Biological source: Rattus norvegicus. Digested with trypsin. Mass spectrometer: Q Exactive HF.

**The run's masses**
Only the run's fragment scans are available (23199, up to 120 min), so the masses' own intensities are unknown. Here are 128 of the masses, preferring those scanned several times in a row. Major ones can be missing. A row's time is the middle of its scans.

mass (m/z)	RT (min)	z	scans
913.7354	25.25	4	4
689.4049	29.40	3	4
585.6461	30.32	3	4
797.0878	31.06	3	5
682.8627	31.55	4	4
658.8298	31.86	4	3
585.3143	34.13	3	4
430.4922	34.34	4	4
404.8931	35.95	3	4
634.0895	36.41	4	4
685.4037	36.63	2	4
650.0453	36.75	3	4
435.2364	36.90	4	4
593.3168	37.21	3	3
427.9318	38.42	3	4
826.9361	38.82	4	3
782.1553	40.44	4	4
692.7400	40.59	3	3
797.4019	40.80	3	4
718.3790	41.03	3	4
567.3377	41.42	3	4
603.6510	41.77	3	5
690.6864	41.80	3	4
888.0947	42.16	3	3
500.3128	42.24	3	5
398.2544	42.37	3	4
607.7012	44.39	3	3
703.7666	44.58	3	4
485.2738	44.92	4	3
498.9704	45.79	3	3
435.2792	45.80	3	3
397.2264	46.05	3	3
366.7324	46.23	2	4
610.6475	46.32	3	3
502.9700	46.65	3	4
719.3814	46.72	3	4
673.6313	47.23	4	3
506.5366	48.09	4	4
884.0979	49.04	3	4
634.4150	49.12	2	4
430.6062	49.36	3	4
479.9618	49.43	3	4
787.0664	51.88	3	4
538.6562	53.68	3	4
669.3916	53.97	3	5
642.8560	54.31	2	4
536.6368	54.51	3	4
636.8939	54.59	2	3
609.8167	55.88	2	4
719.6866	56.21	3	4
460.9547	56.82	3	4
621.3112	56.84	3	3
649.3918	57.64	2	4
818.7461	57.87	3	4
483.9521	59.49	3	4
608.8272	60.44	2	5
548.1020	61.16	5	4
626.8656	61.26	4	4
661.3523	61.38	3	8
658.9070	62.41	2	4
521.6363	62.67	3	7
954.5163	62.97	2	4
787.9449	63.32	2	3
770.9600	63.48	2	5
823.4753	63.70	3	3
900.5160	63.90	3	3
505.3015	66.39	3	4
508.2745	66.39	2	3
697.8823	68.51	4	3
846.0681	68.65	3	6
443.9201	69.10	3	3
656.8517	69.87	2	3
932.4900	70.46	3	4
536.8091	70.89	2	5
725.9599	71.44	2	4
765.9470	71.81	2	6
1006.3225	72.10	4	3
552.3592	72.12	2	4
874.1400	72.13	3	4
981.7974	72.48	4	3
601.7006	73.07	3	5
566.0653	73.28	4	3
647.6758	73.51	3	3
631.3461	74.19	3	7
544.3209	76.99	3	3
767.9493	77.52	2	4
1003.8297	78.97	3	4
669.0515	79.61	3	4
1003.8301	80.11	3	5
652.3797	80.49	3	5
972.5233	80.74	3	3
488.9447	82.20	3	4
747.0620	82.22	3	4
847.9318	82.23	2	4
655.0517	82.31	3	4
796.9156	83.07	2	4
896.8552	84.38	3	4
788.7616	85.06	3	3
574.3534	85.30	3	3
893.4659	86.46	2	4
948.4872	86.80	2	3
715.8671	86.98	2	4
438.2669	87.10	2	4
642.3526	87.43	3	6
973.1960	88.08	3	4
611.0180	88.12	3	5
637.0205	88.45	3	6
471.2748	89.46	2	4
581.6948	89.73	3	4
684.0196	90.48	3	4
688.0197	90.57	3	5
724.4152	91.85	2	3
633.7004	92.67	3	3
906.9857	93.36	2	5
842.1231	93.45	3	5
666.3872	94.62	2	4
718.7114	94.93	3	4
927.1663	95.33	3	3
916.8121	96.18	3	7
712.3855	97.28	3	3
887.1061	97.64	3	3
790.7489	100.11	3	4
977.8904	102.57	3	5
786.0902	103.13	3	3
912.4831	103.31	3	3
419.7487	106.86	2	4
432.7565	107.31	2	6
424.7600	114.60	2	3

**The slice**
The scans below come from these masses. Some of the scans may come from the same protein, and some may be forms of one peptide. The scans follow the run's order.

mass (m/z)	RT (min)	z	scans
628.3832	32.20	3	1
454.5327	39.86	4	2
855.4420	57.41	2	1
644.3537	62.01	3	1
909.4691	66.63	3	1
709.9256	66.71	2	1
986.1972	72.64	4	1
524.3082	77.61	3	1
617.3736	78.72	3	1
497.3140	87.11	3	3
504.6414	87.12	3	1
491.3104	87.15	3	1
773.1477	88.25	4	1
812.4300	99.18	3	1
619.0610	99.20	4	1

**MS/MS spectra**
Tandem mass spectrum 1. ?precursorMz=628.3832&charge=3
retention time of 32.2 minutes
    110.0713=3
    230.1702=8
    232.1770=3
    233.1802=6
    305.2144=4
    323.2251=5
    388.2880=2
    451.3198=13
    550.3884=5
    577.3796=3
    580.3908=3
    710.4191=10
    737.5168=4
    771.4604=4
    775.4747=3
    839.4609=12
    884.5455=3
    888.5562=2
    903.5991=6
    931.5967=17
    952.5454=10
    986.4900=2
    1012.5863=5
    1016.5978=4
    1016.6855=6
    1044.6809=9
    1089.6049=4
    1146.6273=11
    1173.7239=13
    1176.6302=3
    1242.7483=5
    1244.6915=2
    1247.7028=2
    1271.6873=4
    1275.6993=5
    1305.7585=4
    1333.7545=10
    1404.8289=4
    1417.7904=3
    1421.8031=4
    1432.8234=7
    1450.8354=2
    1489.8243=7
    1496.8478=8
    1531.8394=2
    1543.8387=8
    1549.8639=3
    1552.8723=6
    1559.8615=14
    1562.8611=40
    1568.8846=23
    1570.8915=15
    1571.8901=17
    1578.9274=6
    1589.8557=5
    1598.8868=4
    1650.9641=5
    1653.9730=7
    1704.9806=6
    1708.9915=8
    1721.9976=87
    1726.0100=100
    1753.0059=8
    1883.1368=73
Top hit: [+304.2071]-K[+304.2071]GHLEC[+57.0215]VK[+304.2071] (confident)
Protein: Kinase D-interacting substrate of 220 kDa (Kidins220, Q9EQG6)
Assigned peaks:
  110.07 H immonium
  305.21 whole tag
  451.32 y1
  550.39 y2
  710.42 y3
  737.52 b1
  839.46 y4
  903.60 a3
  931.60 b3
  952.55 y5
  1016.69 a4
  1044.68 b4
  1089.60 y6
  1146.63 y7
  1173.72 b5
  1305.76 a6
  1333.75 b6
  1404.83 a7
  1432.82 b7
  1883.14 parent

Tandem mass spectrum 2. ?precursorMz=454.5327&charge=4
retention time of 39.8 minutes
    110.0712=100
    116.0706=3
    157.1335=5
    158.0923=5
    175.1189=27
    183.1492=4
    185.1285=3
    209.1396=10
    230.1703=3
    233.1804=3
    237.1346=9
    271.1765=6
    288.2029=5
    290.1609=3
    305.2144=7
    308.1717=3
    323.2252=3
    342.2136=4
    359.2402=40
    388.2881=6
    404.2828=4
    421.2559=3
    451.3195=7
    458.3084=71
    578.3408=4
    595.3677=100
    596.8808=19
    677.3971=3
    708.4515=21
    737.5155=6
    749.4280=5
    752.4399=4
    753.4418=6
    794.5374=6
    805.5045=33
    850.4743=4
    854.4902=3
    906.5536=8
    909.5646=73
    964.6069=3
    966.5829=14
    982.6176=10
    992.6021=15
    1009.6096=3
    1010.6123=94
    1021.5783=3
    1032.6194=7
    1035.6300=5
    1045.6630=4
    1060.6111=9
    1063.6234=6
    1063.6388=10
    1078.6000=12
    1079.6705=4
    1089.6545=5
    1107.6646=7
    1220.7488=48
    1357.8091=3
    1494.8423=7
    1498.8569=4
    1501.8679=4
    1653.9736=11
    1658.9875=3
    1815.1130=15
Top hit: [+304.2071]-K[+304.2071]GDTPLHVAIR (confident)
Protein: Kinase D-interacting substrate of 220 kDa (Kidins220, Q9EQG6)
Assigned peaks:
  110.07 H immonium
  157.13 AI-CO internal
  158.09 y1-NH3
  175.12 y1
  185.13 AI internal
  209.14 HV-CO internal
  237.13 HV internal
  271.18 y2-NH3
  288.20 y2
  305.21 whole tag
  308.17 HVA internal
  342.21 y3-NH3
  359.24 y3
  421.26 LHVA internal
  458.31 y4
  578.34 y5-NH3
  595.37 y5
  708.45 y6
  737.52 b1
  794.54 b2
  805.50 y7
  906.55 y8
  909.56 b3
  982.62 a4
  992.60 b4-H2O
  1010.61 b4
  1021.58 y9
  1078.60 y10
  1079.67 a5
  1089.65 b5-H2O
  1107.66 b5
  1220.75 b6
  1357.81 b7
  1815.11 parent

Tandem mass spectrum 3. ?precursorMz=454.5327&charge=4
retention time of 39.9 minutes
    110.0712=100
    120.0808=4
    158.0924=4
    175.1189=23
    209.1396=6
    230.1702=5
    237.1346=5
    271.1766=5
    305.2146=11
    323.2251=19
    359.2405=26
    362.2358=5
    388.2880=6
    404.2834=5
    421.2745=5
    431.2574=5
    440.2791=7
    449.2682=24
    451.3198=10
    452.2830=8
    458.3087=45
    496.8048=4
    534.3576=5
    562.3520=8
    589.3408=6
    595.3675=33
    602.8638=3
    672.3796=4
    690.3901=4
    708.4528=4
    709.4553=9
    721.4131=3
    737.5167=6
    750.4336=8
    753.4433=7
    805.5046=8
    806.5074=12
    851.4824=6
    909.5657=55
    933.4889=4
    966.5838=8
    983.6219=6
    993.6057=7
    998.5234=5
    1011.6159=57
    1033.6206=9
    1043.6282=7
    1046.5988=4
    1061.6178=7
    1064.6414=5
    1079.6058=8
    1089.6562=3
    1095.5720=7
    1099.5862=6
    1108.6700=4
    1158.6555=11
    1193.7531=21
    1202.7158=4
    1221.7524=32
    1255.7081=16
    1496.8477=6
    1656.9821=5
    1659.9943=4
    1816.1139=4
The same precursor as scan 2 and at about the same time. Recurring here: that scan's b1, b3, y1, y3, y4, y5, y6 and y7.
Top hit: [+304.2071]-K[+304.2071]GDTPLHVAIR (confident)
Protein: Kinase D-interacting substrate of 220 kDa (Kidins220, Q9EQG6)
Assigned peaks:
  110.07 H immonium
  158.09 y1-NH3
  175.12 y1
  209.14 HV-CO internal
  237.13 HV internal
  271.18 y2-NH3
  305.21 whole tag
  359.24 y3
  458.31 y4
  496.80 b4-H2O^2
  595.37 y5
  708.45 y6
  737.52 b1
  805.50 y7
  909.57 b3
  1089.66 b5-H2O

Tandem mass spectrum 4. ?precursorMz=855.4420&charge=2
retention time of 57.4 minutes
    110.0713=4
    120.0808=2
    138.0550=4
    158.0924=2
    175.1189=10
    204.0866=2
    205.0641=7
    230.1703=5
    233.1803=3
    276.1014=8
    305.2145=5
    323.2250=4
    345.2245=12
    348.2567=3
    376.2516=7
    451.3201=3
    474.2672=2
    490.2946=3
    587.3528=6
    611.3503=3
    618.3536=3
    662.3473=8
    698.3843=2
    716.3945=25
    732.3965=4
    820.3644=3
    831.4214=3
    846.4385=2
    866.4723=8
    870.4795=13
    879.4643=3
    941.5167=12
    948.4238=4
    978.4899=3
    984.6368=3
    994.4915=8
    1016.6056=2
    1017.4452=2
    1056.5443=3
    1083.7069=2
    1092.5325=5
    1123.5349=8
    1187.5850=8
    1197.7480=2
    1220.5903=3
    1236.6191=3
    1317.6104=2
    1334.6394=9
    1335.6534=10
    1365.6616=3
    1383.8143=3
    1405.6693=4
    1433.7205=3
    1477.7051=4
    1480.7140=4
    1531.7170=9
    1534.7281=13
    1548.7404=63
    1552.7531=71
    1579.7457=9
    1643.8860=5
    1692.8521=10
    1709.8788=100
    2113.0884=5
Top hit: [+304.2071]-ANQNFDEIEGIR (confident)
Protein: Kinase D-interacting substrate of 220 kDa (Kidins220, Q9EQG6)
Assigned peaks:
  120.08 F immonium
  158.09 y1-NH3
  175.12 y1
  305.21 whole tag
  345.22 y3
  348.26 a1
  376.25 b1
  474.27 y4
  490.29 b2
  587.35 y5
  618.35 b3
  698.38 y6-H2O
  716.39 y6
  732.40 b4
  831.42 y7
  846.44 parent-H2O^2
  879.46 b5
  978.49 y8
  994.49 b6
  1092.53 y9
  1123.53 b7
  1220.59 y10
  1236.62 b8
  1317.61 y11-NH3
  1334.64 y11
  1335.65 y11 isotope
  1365.66 b9
  1405.67 b10-NH3
  1709.88 parent

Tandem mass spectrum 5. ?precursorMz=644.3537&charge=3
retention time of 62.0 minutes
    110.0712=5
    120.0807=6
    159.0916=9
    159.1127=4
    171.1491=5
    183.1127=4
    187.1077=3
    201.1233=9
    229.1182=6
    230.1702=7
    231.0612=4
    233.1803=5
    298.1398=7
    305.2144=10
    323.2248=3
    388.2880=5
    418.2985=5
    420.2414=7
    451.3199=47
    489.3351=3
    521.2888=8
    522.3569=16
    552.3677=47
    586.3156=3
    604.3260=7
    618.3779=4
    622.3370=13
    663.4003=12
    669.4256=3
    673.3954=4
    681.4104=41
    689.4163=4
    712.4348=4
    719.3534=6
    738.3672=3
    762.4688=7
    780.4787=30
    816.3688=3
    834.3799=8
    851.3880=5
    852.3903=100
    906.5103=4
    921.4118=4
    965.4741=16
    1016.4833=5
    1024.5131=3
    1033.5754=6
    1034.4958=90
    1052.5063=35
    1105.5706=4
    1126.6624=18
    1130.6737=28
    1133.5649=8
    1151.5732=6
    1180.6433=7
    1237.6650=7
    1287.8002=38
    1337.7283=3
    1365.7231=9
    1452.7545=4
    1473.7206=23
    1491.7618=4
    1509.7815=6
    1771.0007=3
Top hit: [+304.2071]-DTTDDLSVVETK[+304.2071] (confident)
Protein: Gap junction protein (Gjc3, F1LPT0)
Assigned peaks:
  159.11 SV-CO internal
  183.11 LS-H2O internal
  187.11 SV internal
  201.12 LS internal
  229.12 DL internal
  231.06 DD internal
  305.21 whole tag
  420.24 b1
  451.32 y1
  521.29 b2
  552.37 y2
  604.33 b3-H2O
  622.34 b3
  663.40 y3-H2O
  681.41 y3
  719.35 b4-H2O
  762.47 y4-H2O
  780.48 y4
  834.38 b5-H2O
  852.39 b5
  965.47 b6
  1024.51 a7
  1034.50 b7-H2O
  1052.51 b7
  1133.56 b8-H2O
  1151.57 b8

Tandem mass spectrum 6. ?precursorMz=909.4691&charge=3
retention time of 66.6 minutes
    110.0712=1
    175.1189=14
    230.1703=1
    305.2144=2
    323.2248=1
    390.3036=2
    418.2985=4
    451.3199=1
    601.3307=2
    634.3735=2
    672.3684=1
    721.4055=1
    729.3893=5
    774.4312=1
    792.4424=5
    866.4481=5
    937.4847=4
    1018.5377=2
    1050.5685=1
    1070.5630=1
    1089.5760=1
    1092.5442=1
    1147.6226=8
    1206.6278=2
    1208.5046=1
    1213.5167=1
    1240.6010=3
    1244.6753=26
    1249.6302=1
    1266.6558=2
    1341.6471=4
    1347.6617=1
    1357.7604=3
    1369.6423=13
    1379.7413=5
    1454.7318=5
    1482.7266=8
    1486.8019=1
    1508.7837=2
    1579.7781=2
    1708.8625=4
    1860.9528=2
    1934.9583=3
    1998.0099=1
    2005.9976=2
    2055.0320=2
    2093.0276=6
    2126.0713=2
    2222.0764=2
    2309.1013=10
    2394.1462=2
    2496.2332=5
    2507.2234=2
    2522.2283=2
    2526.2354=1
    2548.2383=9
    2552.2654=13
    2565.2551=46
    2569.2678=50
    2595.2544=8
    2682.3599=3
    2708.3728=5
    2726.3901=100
Top hit: [+304.2071]-ISESAPEAEELPPIAHGAPITDR with a sodium ion in place of a proton (+21.982 Da) (unlocalised) (fairly confident)
Protein: Protein IMPACT (Impact, Q5GFD9)
Assigned peaks:
  110.07 H immonium
  175.12 y1
  305.21 whole tag
  390.30 a1
  418.30 b1
  601.33 y5
  634.37 b3
  672.37 y6
  721.41 b4
  729.39 y7
  774.43 b5-H2O
  792.44 b5
  866.45 y8
  937.48 y9
  1018.54 b7
  1050.57 y10
  1089.58 b8
  1147.62 y11
  1240.60 b9
  1244.68 y12
  1341.65 a10
  1357.76 y13
  1369.64 b10
  1454.73 a11
  1482.73 b11
  1486.80 y14
  1579.78 b12
  1708.86 y16
  1860.95 b15
  1934.96 y18
  1998.01 b16
  2006.00 y19
  2055.03 b17
  2093.03 y20
  2126.07 b18
  2222.08 y21
  2309.10 y22
  2552.27 b22
  2726.39 parent

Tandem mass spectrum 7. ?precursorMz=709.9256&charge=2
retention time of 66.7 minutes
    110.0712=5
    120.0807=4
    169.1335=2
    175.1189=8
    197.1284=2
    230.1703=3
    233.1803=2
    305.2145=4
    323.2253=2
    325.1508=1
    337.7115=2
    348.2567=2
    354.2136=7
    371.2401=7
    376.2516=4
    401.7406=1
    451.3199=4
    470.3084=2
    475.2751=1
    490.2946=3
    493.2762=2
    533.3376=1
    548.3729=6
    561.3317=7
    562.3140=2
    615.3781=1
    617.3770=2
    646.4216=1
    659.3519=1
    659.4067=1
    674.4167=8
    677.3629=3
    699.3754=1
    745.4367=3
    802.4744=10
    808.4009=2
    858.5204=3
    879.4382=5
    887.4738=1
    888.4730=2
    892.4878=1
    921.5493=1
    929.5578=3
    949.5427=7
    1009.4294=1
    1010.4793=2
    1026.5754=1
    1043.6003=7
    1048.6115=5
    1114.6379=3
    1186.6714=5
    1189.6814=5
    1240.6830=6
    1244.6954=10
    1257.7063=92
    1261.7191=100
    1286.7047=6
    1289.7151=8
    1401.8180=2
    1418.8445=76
Top hit: [+304.2071]-ANAIQFVPVR (confident)
Protein: Leucine-rich repeat transmembrane neuronal protein 1 (Lrrtm1, D4A6D8)
Assigned peaks:
  120.08 F immonium
  175.12 y1
  305.21 whole tag
  348.26 a1
  354.21 y3-NH3
  371.24 y3
  376.25 b1
  470.31 y4
  490.29 b2
  533.34 a3
  561.33 b3
  617.38 y5
  646.42 a4
  674.42 b4
  745.44 y6
  802.47 b5
  858.52 y7
  921.55 a6
  929.56 y8
  949.54 b6
  1026.58 y9-NH3
  1043.60 y9
  1048.61 b7
  1418.84 parent

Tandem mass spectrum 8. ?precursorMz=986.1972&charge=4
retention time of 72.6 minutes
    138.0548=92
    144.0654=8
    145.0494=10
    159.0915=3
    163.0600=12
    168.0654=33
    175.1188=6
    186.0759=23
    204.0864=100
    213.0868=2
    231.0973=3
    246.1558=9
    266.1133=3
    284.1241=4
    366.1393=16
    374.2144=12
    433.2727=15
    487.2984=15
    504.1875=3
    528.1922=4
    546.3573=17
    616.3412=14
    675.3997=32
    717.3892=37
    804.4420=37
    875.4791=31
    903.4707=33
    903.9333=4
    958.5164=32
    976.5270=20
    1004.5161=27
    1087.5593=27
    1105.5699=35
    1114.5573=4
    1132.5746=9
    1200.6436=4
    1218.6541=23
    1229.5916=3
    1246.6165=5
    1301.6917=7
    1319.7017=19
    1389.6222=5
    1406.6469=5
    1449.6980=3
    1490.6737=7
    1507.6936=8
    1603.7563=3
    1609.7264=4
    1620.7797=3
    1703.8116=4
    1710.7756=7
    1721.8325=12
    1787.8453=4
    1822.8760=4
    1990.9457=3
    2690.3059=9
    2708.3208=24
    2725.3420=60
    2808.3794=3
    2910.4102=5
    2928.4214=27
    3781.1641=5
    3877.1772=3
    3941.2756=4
Top hit: [+304.2071]-QLEEATEITC[+57.0215]N[+1216.4229]QTWTELQAR (fairly confident)
Protein: Ectonucleoside triphosphate diphosphohydrolase 2 (Entpd2, O35795)
Assigned peaks:
  138.05 oxonium HexNAc fragment
  144.07 oxonium HexNAc fragment
  159.09 W immonium
  168.07 oxonium HexNAc-2H2O
  175.12 y1
  186.08 oxonium HexNAc-H2O
  204.09 oxonium HexNAc
  213.09 TE-H2O internal
  231.10 TE internal
  246.16 y2
  366.14 oxonium HexHexNAc
  374.21 y3
  433.27 b1
  487.30 y4
  504.19 TC[+57.0215]NQ internal
  528.19 oxonium Hex2HexNAc
  546.36 b2
  616.34 y5
  675.40 b3
  717.39 y6
  804.44 b4
  875.48 b5
  903.47 y7
  958.52 b6-H2O
  976.53 b6
  1004.52 y8
  1087.56 b7-H2O
  1105.57 b7
  1114.56 y9-H2O
  1132.57 y9
  1200.64 b8-H2O
  1218.65 b8
  1229.59 y10-NH3
  1246.62 y10
  1301.69 b9-H2O
  1319.70 b9
  1389.62 y11-NH3
  1406.65 y11
  1490.67 y12-NH3
  1507.69 y12
  1603.76 y13-NH3
  1620.78 y13
  1703.81 b12-H2O
  1721.83 b12
  1822.88 b13
  1990.95 b14-H2O
  2725.34 Y0
  2928.42 Y1

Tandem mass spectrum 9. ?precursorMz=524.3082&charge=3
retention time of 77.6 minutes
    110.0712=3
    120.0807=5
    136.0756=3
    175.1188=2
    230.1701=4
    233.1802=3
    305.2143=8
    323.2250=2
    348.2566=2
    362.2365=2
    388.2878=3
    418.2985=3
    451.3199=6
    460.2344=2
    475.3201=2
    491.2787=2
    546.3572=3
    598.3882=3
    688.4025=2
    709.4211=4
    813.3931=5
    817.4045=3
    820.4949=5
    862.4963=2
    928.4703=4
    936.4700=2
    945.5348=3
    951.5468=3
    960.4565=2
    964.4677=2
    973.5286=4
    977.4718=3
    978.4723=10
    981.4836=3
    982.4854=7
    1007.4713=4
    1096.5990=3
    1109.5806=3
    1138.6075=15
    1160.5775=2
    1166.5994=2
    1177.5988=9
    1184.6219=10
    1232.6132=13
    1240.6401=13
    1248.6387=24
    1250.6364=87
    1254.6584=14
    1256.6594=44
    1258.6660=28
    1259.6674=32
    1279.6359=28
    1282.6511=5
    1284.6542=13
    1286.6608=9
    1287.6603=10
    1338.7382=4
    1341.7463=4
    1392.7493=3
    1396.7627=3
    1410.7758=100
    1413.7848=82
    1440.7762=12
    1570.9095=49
Top hit: [+304.2071]-GIAYIEFK[+304.2071] and a sodium ion in place of a proton (+21.982 Da), position not fixed by the fragments (tentative)
Protein: Nucleolin (Ncl, P13383), if the peptide is right
Assigned peaks:
  120.08 F immonium
  136.08 Y immonium
  305.21 whole tag
  362.24 b1
  451.32 y1
  475.32 b2
  546.36 b3
  598.39 y2
  709.42 b4
  862.50 y4
  945.53 a6
  973.53 b6
  1096.60 y6
  1570.91 parent

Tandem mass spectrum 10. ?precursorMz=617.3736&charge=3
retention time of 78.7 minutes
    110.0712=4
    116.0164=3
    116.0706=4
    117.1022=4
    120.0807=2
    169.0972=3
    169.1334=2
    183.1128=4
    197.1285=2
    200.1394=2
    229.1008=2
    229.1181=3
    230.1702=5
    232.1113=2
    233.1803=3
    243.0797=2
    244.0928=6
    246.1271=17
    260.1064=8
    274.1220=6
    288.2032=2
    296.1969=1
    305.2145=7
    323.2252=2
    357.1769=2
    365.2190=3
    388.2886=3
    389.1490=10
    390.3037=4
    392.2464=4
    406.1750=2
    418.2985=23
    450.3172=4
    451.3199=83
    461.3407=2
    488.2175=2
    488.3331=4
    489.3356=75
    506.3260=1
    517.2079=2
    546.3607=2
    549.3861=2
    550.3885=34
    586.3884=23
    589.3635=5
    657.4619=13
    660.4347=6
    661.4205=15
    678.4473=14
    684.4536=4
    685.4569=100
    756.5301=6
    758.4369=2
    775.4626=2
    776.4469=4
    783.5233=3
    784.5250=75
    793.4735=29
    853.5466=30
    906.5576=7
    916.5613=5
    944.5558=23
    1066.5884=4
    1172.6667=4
Top hit: [+304.2071]-LAPVVC[+57.0215]IDQVK[+304.2071] (confident)
Protein: Protein IMPACT (Impact, Q5GFD9)
Assigned peaks:
  169.10 AP internal
  169.13 PV-CO internal
  197.13 PV internal
  229.12 ID internal
  232.11 VC[+57.0215]-CO internal
  244.09 DQ internal
  246.13 C[+57.0215]I-CO internal
  260.11 VC[+57.0215] internal
  274.12 C[+57.0215]I internal
  296.20 PVV internal
  305.21 whole tag
  357.18 IDQ internal
  389.15 C[+57.0215]ID internal
  390.30 a1
  418.30 b1
  451.32 y1
  461.34 a2
  488.22 VC[+57.0215]ID internal
  489.34 b2
  517.21 C[+57.0215]IDQ internal
  550.39 y2
  586.39 b3
  657.46 a4
  660.43 y3-H2O
  661.42 y3-NH3
  678.45 y3
  685.46 b4
  756.53 a5
  775.46 y4-H2O
  776.45 y4-NH3
  784.53 b5
  793.47 y4
  906.56 y5
  916.56 a6
  944.56 b6
  1066.59 y6
  1172.67 b8

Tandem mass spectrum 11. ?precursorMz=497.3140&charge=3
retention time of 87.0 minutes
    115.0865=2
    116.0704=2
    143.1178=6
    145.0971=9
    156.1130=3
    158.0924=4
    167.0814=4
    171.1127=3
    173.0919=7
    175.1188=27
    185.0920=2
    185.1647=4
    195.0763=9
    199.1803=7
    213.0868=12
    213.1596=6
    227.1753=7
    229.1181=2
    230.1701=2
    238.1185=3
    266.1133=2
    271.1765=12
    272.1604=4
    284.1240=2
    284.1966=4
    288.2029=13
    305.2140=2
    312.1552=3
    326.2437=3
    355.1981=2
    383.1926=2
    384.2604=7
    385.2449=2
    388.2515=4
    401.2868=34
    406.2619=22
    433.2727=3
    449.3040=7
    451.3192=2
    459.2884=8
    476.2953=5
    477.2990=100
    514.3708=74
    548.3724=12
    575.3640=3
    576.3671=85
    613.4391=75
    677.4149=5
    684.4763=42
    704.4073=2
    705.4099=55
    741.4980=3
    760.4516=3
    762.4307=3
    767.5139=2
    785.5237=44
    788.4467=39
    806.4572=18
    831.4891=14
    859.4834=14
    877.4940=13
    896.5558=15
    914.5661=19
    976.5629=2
Top hit: [+304.2071]-TAVETAVLLLR (confident)
Protein: T-complex protein 1 subunit gamma (Cct3, Q6P502)
Assigned peaks:
  143.12 AV-CO internal
  145.10 TA-CO internal
  158.09 y1-NH3
  171.11 AV internal
  173.09 TA internal
  175.12 y1
  185.16 VL-CO internal
  199.18 LL-CO internal
  213.16 VL internal
  227.18 LL internal
  229.12 VE internal
  271.18 y2-NH3
  272.16 TAV internal
  284.20 AVL internal
  288.20 y2
  305.21 whole tag
  326.24 VLL internal
  384.26 y3-NH3
  385.24 TAVL internal
  401.29 y3
  406.26 b1
  449.30 a2
  459.29 b2-H2O
  477.30 b2
  514.37 y4
  548.37 a3
  576.37 b3
  613.44 y5
  677.41 a4
  684.48 y6
  705.41 b4
  767.51 y7-H2O
  785.52 y7
  788.45 b5-H2O
  806.46 b5
  859.48 b6-H2O
  877.49 b6
  896.56 y8-H2O
  914.57 y8
  976.56 b7

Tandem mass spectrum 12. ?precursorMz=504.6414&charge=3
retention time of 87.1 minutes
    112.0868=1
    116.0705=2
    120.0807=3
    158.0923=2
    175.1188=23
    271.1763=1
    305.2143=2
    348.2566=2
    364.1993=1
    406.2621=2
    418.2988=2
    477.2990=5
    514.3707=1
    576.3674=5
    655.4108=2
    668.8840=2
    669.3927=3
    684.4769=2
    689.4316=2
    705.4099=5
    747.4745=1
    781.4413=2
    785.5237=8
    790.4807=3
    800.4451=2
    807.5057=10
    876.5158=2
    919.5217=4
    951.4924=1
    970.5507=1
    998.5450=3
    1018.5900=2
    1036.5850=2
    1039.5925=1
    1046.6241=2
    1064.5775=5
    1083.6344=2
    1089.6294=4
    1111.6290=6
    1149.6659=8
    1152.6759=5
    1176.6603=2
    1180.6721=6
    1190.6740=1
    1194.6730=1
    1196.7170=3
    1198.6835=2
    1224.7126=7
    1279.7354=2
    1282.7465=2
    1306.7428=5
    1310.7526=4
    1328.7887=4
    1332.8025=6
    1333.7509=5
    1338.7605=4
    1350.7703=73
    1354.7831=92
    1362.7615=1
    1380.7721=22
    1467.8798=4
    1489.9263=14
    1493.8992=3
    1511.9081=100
Top hit: [+304.2071]-TAVETAVLLLR with a sodium ion in place of a proton (+21.982 Da); the site is not settled (tentative)
Protein: T-complex protein 1 subunit gamma (Cct3, Q6P502), if the peptide is right
Assigned peaks:
  112.09 R-NH3 immonium
  158.09 y1-NH3
  175.12 y1
  271.18 y2-NH3
  305.21 whole tag
  406.26 b1
  477.30 b2
  514.37 y4
  576.37 b3
  684.48 y6
  785.52 y7
  919.52 y8-NH3
  970.55 a7
  998.55 b7
  1018.59 y9-NH3
  1083.63 a8
  1089.63 y10-NH3
  1111.63 b8
  1196.72 a9
  1224.71 b9
  1511.91 parent

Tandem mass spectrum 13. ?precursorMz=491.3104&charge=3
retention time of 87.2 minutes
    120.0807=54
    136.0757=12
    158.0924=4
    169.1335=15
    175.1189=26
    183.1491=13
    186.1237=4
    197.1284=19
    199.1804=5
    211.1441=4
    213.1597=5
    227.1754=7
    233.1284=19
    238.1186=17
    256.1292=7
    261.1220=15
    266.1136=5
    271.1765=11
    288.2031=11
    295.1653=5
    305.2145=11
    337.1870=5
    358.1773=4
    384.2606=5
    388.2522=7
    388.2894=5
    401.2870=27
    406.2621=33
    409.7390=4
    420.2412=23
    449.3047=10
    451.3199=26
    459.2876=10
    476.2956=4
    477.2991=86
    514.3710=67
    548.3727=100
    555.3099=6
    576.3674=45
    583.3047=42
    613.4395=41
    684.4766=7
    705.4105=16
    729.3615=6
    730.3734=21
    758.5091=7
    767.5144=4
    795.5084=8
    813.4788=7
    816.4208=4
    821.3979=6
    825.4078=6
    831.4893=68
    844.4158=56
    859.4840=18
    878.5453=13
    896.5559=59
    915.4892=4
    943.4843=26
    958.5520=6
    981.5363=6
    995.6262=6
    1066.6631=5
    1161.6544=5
Against scan 11, this peptide measures about 18.01 Da lighter. Shared peaks include that scan's b3, b4, y1, y2, y3, y4, y5 and y6. Shifted by that mass: that scan's b6 to 859.48, b7 to 958.55, y7 to 767.51, y8 to 896.56.
Top hit: [+304.2071]-TAVET[-18.0106]AVLLLR (fairly confident)
Protein: T-complex protein 1 subunit gamma (Cct3, Q6P502)
Assigned peaks:
  158.09 y1-NH3
  175.12 y1
  199.18 LL-CO internal
  213.16 VL internal
  227.18 LL internal
  271.18 y2-NH3
  288.20 y2
  305.21 whole tag
  384.26 y7^2
  401.29 y3
  406.26 b1
  449.30 a2
  459.29 b2-H2O
  477.30 b2
  514.37 y4
  548.37 a3
  576.37 b3
  613.44 y5
  684.48 y6
  705.41 b4
  767.51 y7
  831.49 a6
  859.48 b6
  878.55 y8-H2O
  896.56 y8
  958.55 b7
  995.63 y9
  1066.66 y10

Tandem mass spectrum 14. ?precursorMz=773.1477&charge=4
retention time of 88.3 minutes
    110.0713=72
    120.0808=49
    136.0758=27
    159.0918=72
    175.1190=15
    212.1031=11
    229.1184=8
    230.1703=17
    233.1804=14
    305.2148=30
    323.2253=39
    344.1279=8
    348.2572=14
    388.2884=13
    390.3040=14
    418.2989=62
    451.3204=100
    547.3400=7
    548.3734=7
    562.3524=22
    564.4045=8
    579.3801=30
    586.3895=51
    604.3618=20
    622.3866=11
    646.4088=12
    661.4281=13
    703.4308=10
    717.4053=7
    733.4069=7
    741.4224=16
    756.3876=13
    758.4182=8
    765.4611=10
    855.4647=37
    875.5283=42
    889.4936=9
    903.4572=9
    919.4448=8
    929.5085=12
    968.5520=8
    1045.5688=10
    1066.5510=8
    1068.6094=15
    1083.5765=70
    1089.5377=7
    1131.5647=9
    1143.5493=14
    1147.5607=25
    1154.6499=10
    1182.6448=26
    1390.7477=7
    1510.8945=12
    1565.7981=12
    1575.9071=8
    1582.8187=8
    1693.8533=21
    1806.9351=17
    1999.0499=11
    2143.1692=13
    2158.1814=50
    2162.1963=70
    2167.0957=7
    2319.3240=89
Top hit: [+304.2071]-LPAPMDC[+57.0215]PAGLHQLMLDC[+57.0215]WQK[+304.2071] (fairly confident)
Protein: Ephrin type-A receptor 7 (Epha7, P54759)
Assigned peaks:
  110.07 H immonium
  159.09 W immonium
  305.21 whole tag
  344.13 PMD internal
  390.30 a1
  418.30 b1
  451.32 y1
  562.35 y2-NH3
  579.38 y2
  586.39 b3
  765.46 y3
  929.51 b6
  1089.54 b7

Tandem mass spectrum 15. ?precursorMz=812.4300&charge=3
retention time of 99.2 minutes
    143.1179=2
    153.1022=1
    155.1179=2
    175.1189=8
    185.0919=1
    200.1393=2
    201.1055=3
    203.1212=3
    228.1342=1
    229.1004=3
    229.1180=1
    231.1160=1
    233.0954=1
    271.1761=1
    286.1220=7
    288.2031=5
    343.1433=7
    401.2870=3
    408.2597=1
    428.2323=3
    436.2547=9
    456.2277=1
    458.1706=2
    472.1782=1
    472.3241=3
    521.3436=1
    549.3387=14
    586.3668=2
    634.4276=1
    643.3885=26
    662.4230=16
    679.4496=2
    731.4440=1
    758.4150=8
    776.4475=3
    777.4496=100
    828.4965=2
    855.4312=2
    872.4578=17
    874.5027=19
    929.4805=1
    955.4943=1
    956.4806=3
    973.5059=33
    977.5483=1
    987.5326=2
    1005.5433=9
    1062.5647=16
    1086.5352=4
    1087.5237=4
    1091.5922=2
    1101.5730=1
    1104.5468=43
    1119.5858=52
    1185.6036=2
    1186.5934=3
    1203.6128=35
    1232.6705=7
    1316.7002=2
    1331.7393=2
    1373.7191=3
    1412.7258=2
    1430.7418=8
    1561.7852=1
Top hit: [+304.2071]-MLLDPMGGIVMTNDGNAILR (confident)
Protein: T-complex protein 1 subunit gamma (Cct3, Q6P502)
Assigned peaks:
  175.12 y1
  201.11 PM-CO internal
  203.12 VM-CO internal
  228.13 GGI internal
  229.10 PM internal
  229.12 LD internal
  231.12 VM internal
  233.10 MT internal
  271.18 y2-NH3
  286.12 PMG internal
  288.20 y2
  343.14 PMGG internal
  401.29 y3
  408.26 a1
  436.25 b1
  456.23 PMGGI internal
  472.32 y4
  521.34 a2
  549.34 b2
  586.37 y5
  634.43 a3
  643.39 y6
  662.42 b3
  758.42 y7
  777.45 b4
  855.43 y8-NH3
  872.46 y8
  874.50 b5
  955.49 y9-H2O
  956.48 y9-NH3
  973.51 y9
  977.55 a6
  987.53 b6-H2O
  1005.54 b6
  1062.56 b7
  1086.54 y10-H2O
  1087.52 y10-NH3
  1091.59 a8
  1101.57 b8-H2O
  1104.55 y10
  1119.59 b8
  1185.60 y11-H2O
  1186.59 y11-NH3
  1203.61 y11
  1232.67 b9
  1316.70 y12
  1331.74 b10
  1373.72 y13
  1412.73 y14-H2O
  1430.74 y14
  1561.79 y15

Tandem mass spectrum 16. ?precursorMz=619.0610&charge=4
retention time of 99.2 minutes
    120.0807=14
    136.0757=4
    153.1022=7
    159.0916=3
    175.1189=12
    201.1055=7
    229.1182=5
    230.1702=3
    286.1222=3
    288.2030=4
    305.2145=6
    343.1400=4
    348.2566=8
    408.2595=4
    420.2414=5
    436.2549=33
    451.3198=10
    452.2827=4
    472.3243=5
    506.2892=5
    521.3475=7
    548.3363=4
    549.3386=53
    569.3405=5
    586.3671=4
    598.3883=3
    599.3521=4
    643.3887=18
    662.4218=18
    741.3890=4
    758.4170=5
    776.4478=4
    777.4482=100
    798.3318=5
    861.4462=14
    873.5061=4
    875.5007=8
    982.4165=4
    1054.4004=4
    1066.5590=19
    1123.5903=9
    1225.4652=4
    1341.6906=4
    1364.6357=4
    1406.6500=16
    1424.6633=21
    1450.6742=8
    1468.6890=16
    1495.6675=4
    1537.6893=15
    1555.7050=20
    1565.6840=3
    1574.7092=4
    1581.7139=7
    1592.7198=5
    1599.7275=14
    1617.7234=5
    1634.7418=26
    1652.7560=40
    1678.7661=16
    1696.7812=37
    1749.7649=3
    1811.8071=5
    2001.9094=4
Relative to scan 15, this peptide measures about 37.95 Da heavier. Recurring here: that scan's b2, b3, b4, y1, y2, y4, y5 and y6. Shifted by that mass: scan 15's y14 to 1468.69, y15 to 1599.73.
Top hit: [+304.2071]-MLLDPMGGIVMTNDGNAILR and a calcium ion in place of two protons (+37.947 Da), position not fixed by the fragments (fairly confident)
Protein: T-complex protein 1 subunit gamma (Cct3, Q6P502)
Assigned peaks:
  175.12 y1
  229.12 LD internal
  286.12 PMG internal
  288.20 y2
  305.21 whole tag
  408.26 a1
  436.25 b1
  472.32 y4
  521.35 a2
  549.34 b2
  569.34 y5-NH3
  586.37 y5
  643.39 y6
  662.42 b3
  777.45 b4
  1450.67 y14-H2O
  1468.69 y14
  1581.71 y15-H2O
  1599.73 y15
  1678.77 y16-H2O
  1696.78 y16
  1811.81 y17
  2001.91 b16

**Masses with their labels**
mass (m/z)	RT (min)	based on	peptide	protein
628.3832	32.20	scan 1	[+304.2071]-K[+304.2071]GHLEC[+57.0215]VK[+304.2071]	Kidins220
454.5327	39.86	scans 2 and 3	[+304.2071]-K[+304.2071]GDTPLHVAIR	Kidins220
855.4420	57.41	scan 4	[+304.2071]-ANQNFDEIEGIR	Kidins220
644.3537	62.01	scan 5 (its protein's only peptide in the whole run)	[+304.2071]-DTTDDLSVVETK[+304.2071]	Gjc3 (rests on one peptide)
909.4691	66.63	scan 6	[+304.2071]-ISESAPEAEELPPIAHGAPITDR, carrying a sodium ion in place of a proton (+21.982 Da) at an undetermined site	Impact
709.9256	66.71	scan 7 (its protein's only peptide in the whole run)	[+304.2071]-ANAIQFVPVR	Lrrtm1 (rests on one peptide)
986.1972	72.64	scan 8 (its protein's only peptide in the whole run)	[+304.2071]-QLEEATEITC[+57.0215]N[+1216.4229]QTWTELQAR	Entpd2 (rests on one peptide)
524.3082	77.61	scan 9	[+304.2071]-GIAYIEFK[+304.2071] plus a sodium ion in place of a proton (+21.982 Da), site not determined (only a guess)	Ncl, if the peptide is right
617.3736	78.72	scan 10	[+304.2071]-LAPVVC[+57.0215]IDQVK[+304.2071]	Impact
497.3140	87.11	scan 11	[+304.2071]-TAVETAVLLLR	Cct3
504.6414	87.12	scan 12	[+304.2071]-TAVETAVLLLR with a sodium ion in place of a proton (+21.982 Da); the site is not settled (only a guess)	Cct3, if the peptide is right
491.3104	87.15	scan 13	[+304.2071]-TAVET[-18.0106]AVLLLR	Cct3
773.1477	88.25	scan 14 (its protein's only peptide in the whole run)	[+304.2071]-LPAPMDC[+57.0215]PAGLHQLMLDC[+57.0215]WQK[+304.2071]	Epha7 (rests on one peptide)
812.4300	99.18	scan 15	[+304.2071]-MLLDPMGGIVMTNDGNAILR	Cct3
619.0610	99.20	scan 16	[+304.2071]-MLLDPMGGIVMTNDGNAILR and a calcium ion in place of two protons (+37.947 Da), position not fixed by the fragments	Cct3

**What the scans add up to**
- Scans 1, 2, 3 and 4: 3 peptides of Kinase D-interacting substrate of 220 kDa (Kidins220, Q9EQG6). These scans cover residues 180-187, 367-377 and 1687-1698 of its 1762 residues.
- Scans 6 and 10: 2 peptides of Protein IMPACT (Impact, Q5GFD9). These scans cover residues 158-180 and 188-198 of its 317 residues.
- Scans 11, 13, 15 and 16: 2 peptides of T-complex protein 1 subunit gamma (Cct3, Q6P502). These scans cover residues 49-68 and 508-518 of its 545 residues. Scan 12 may belong here too.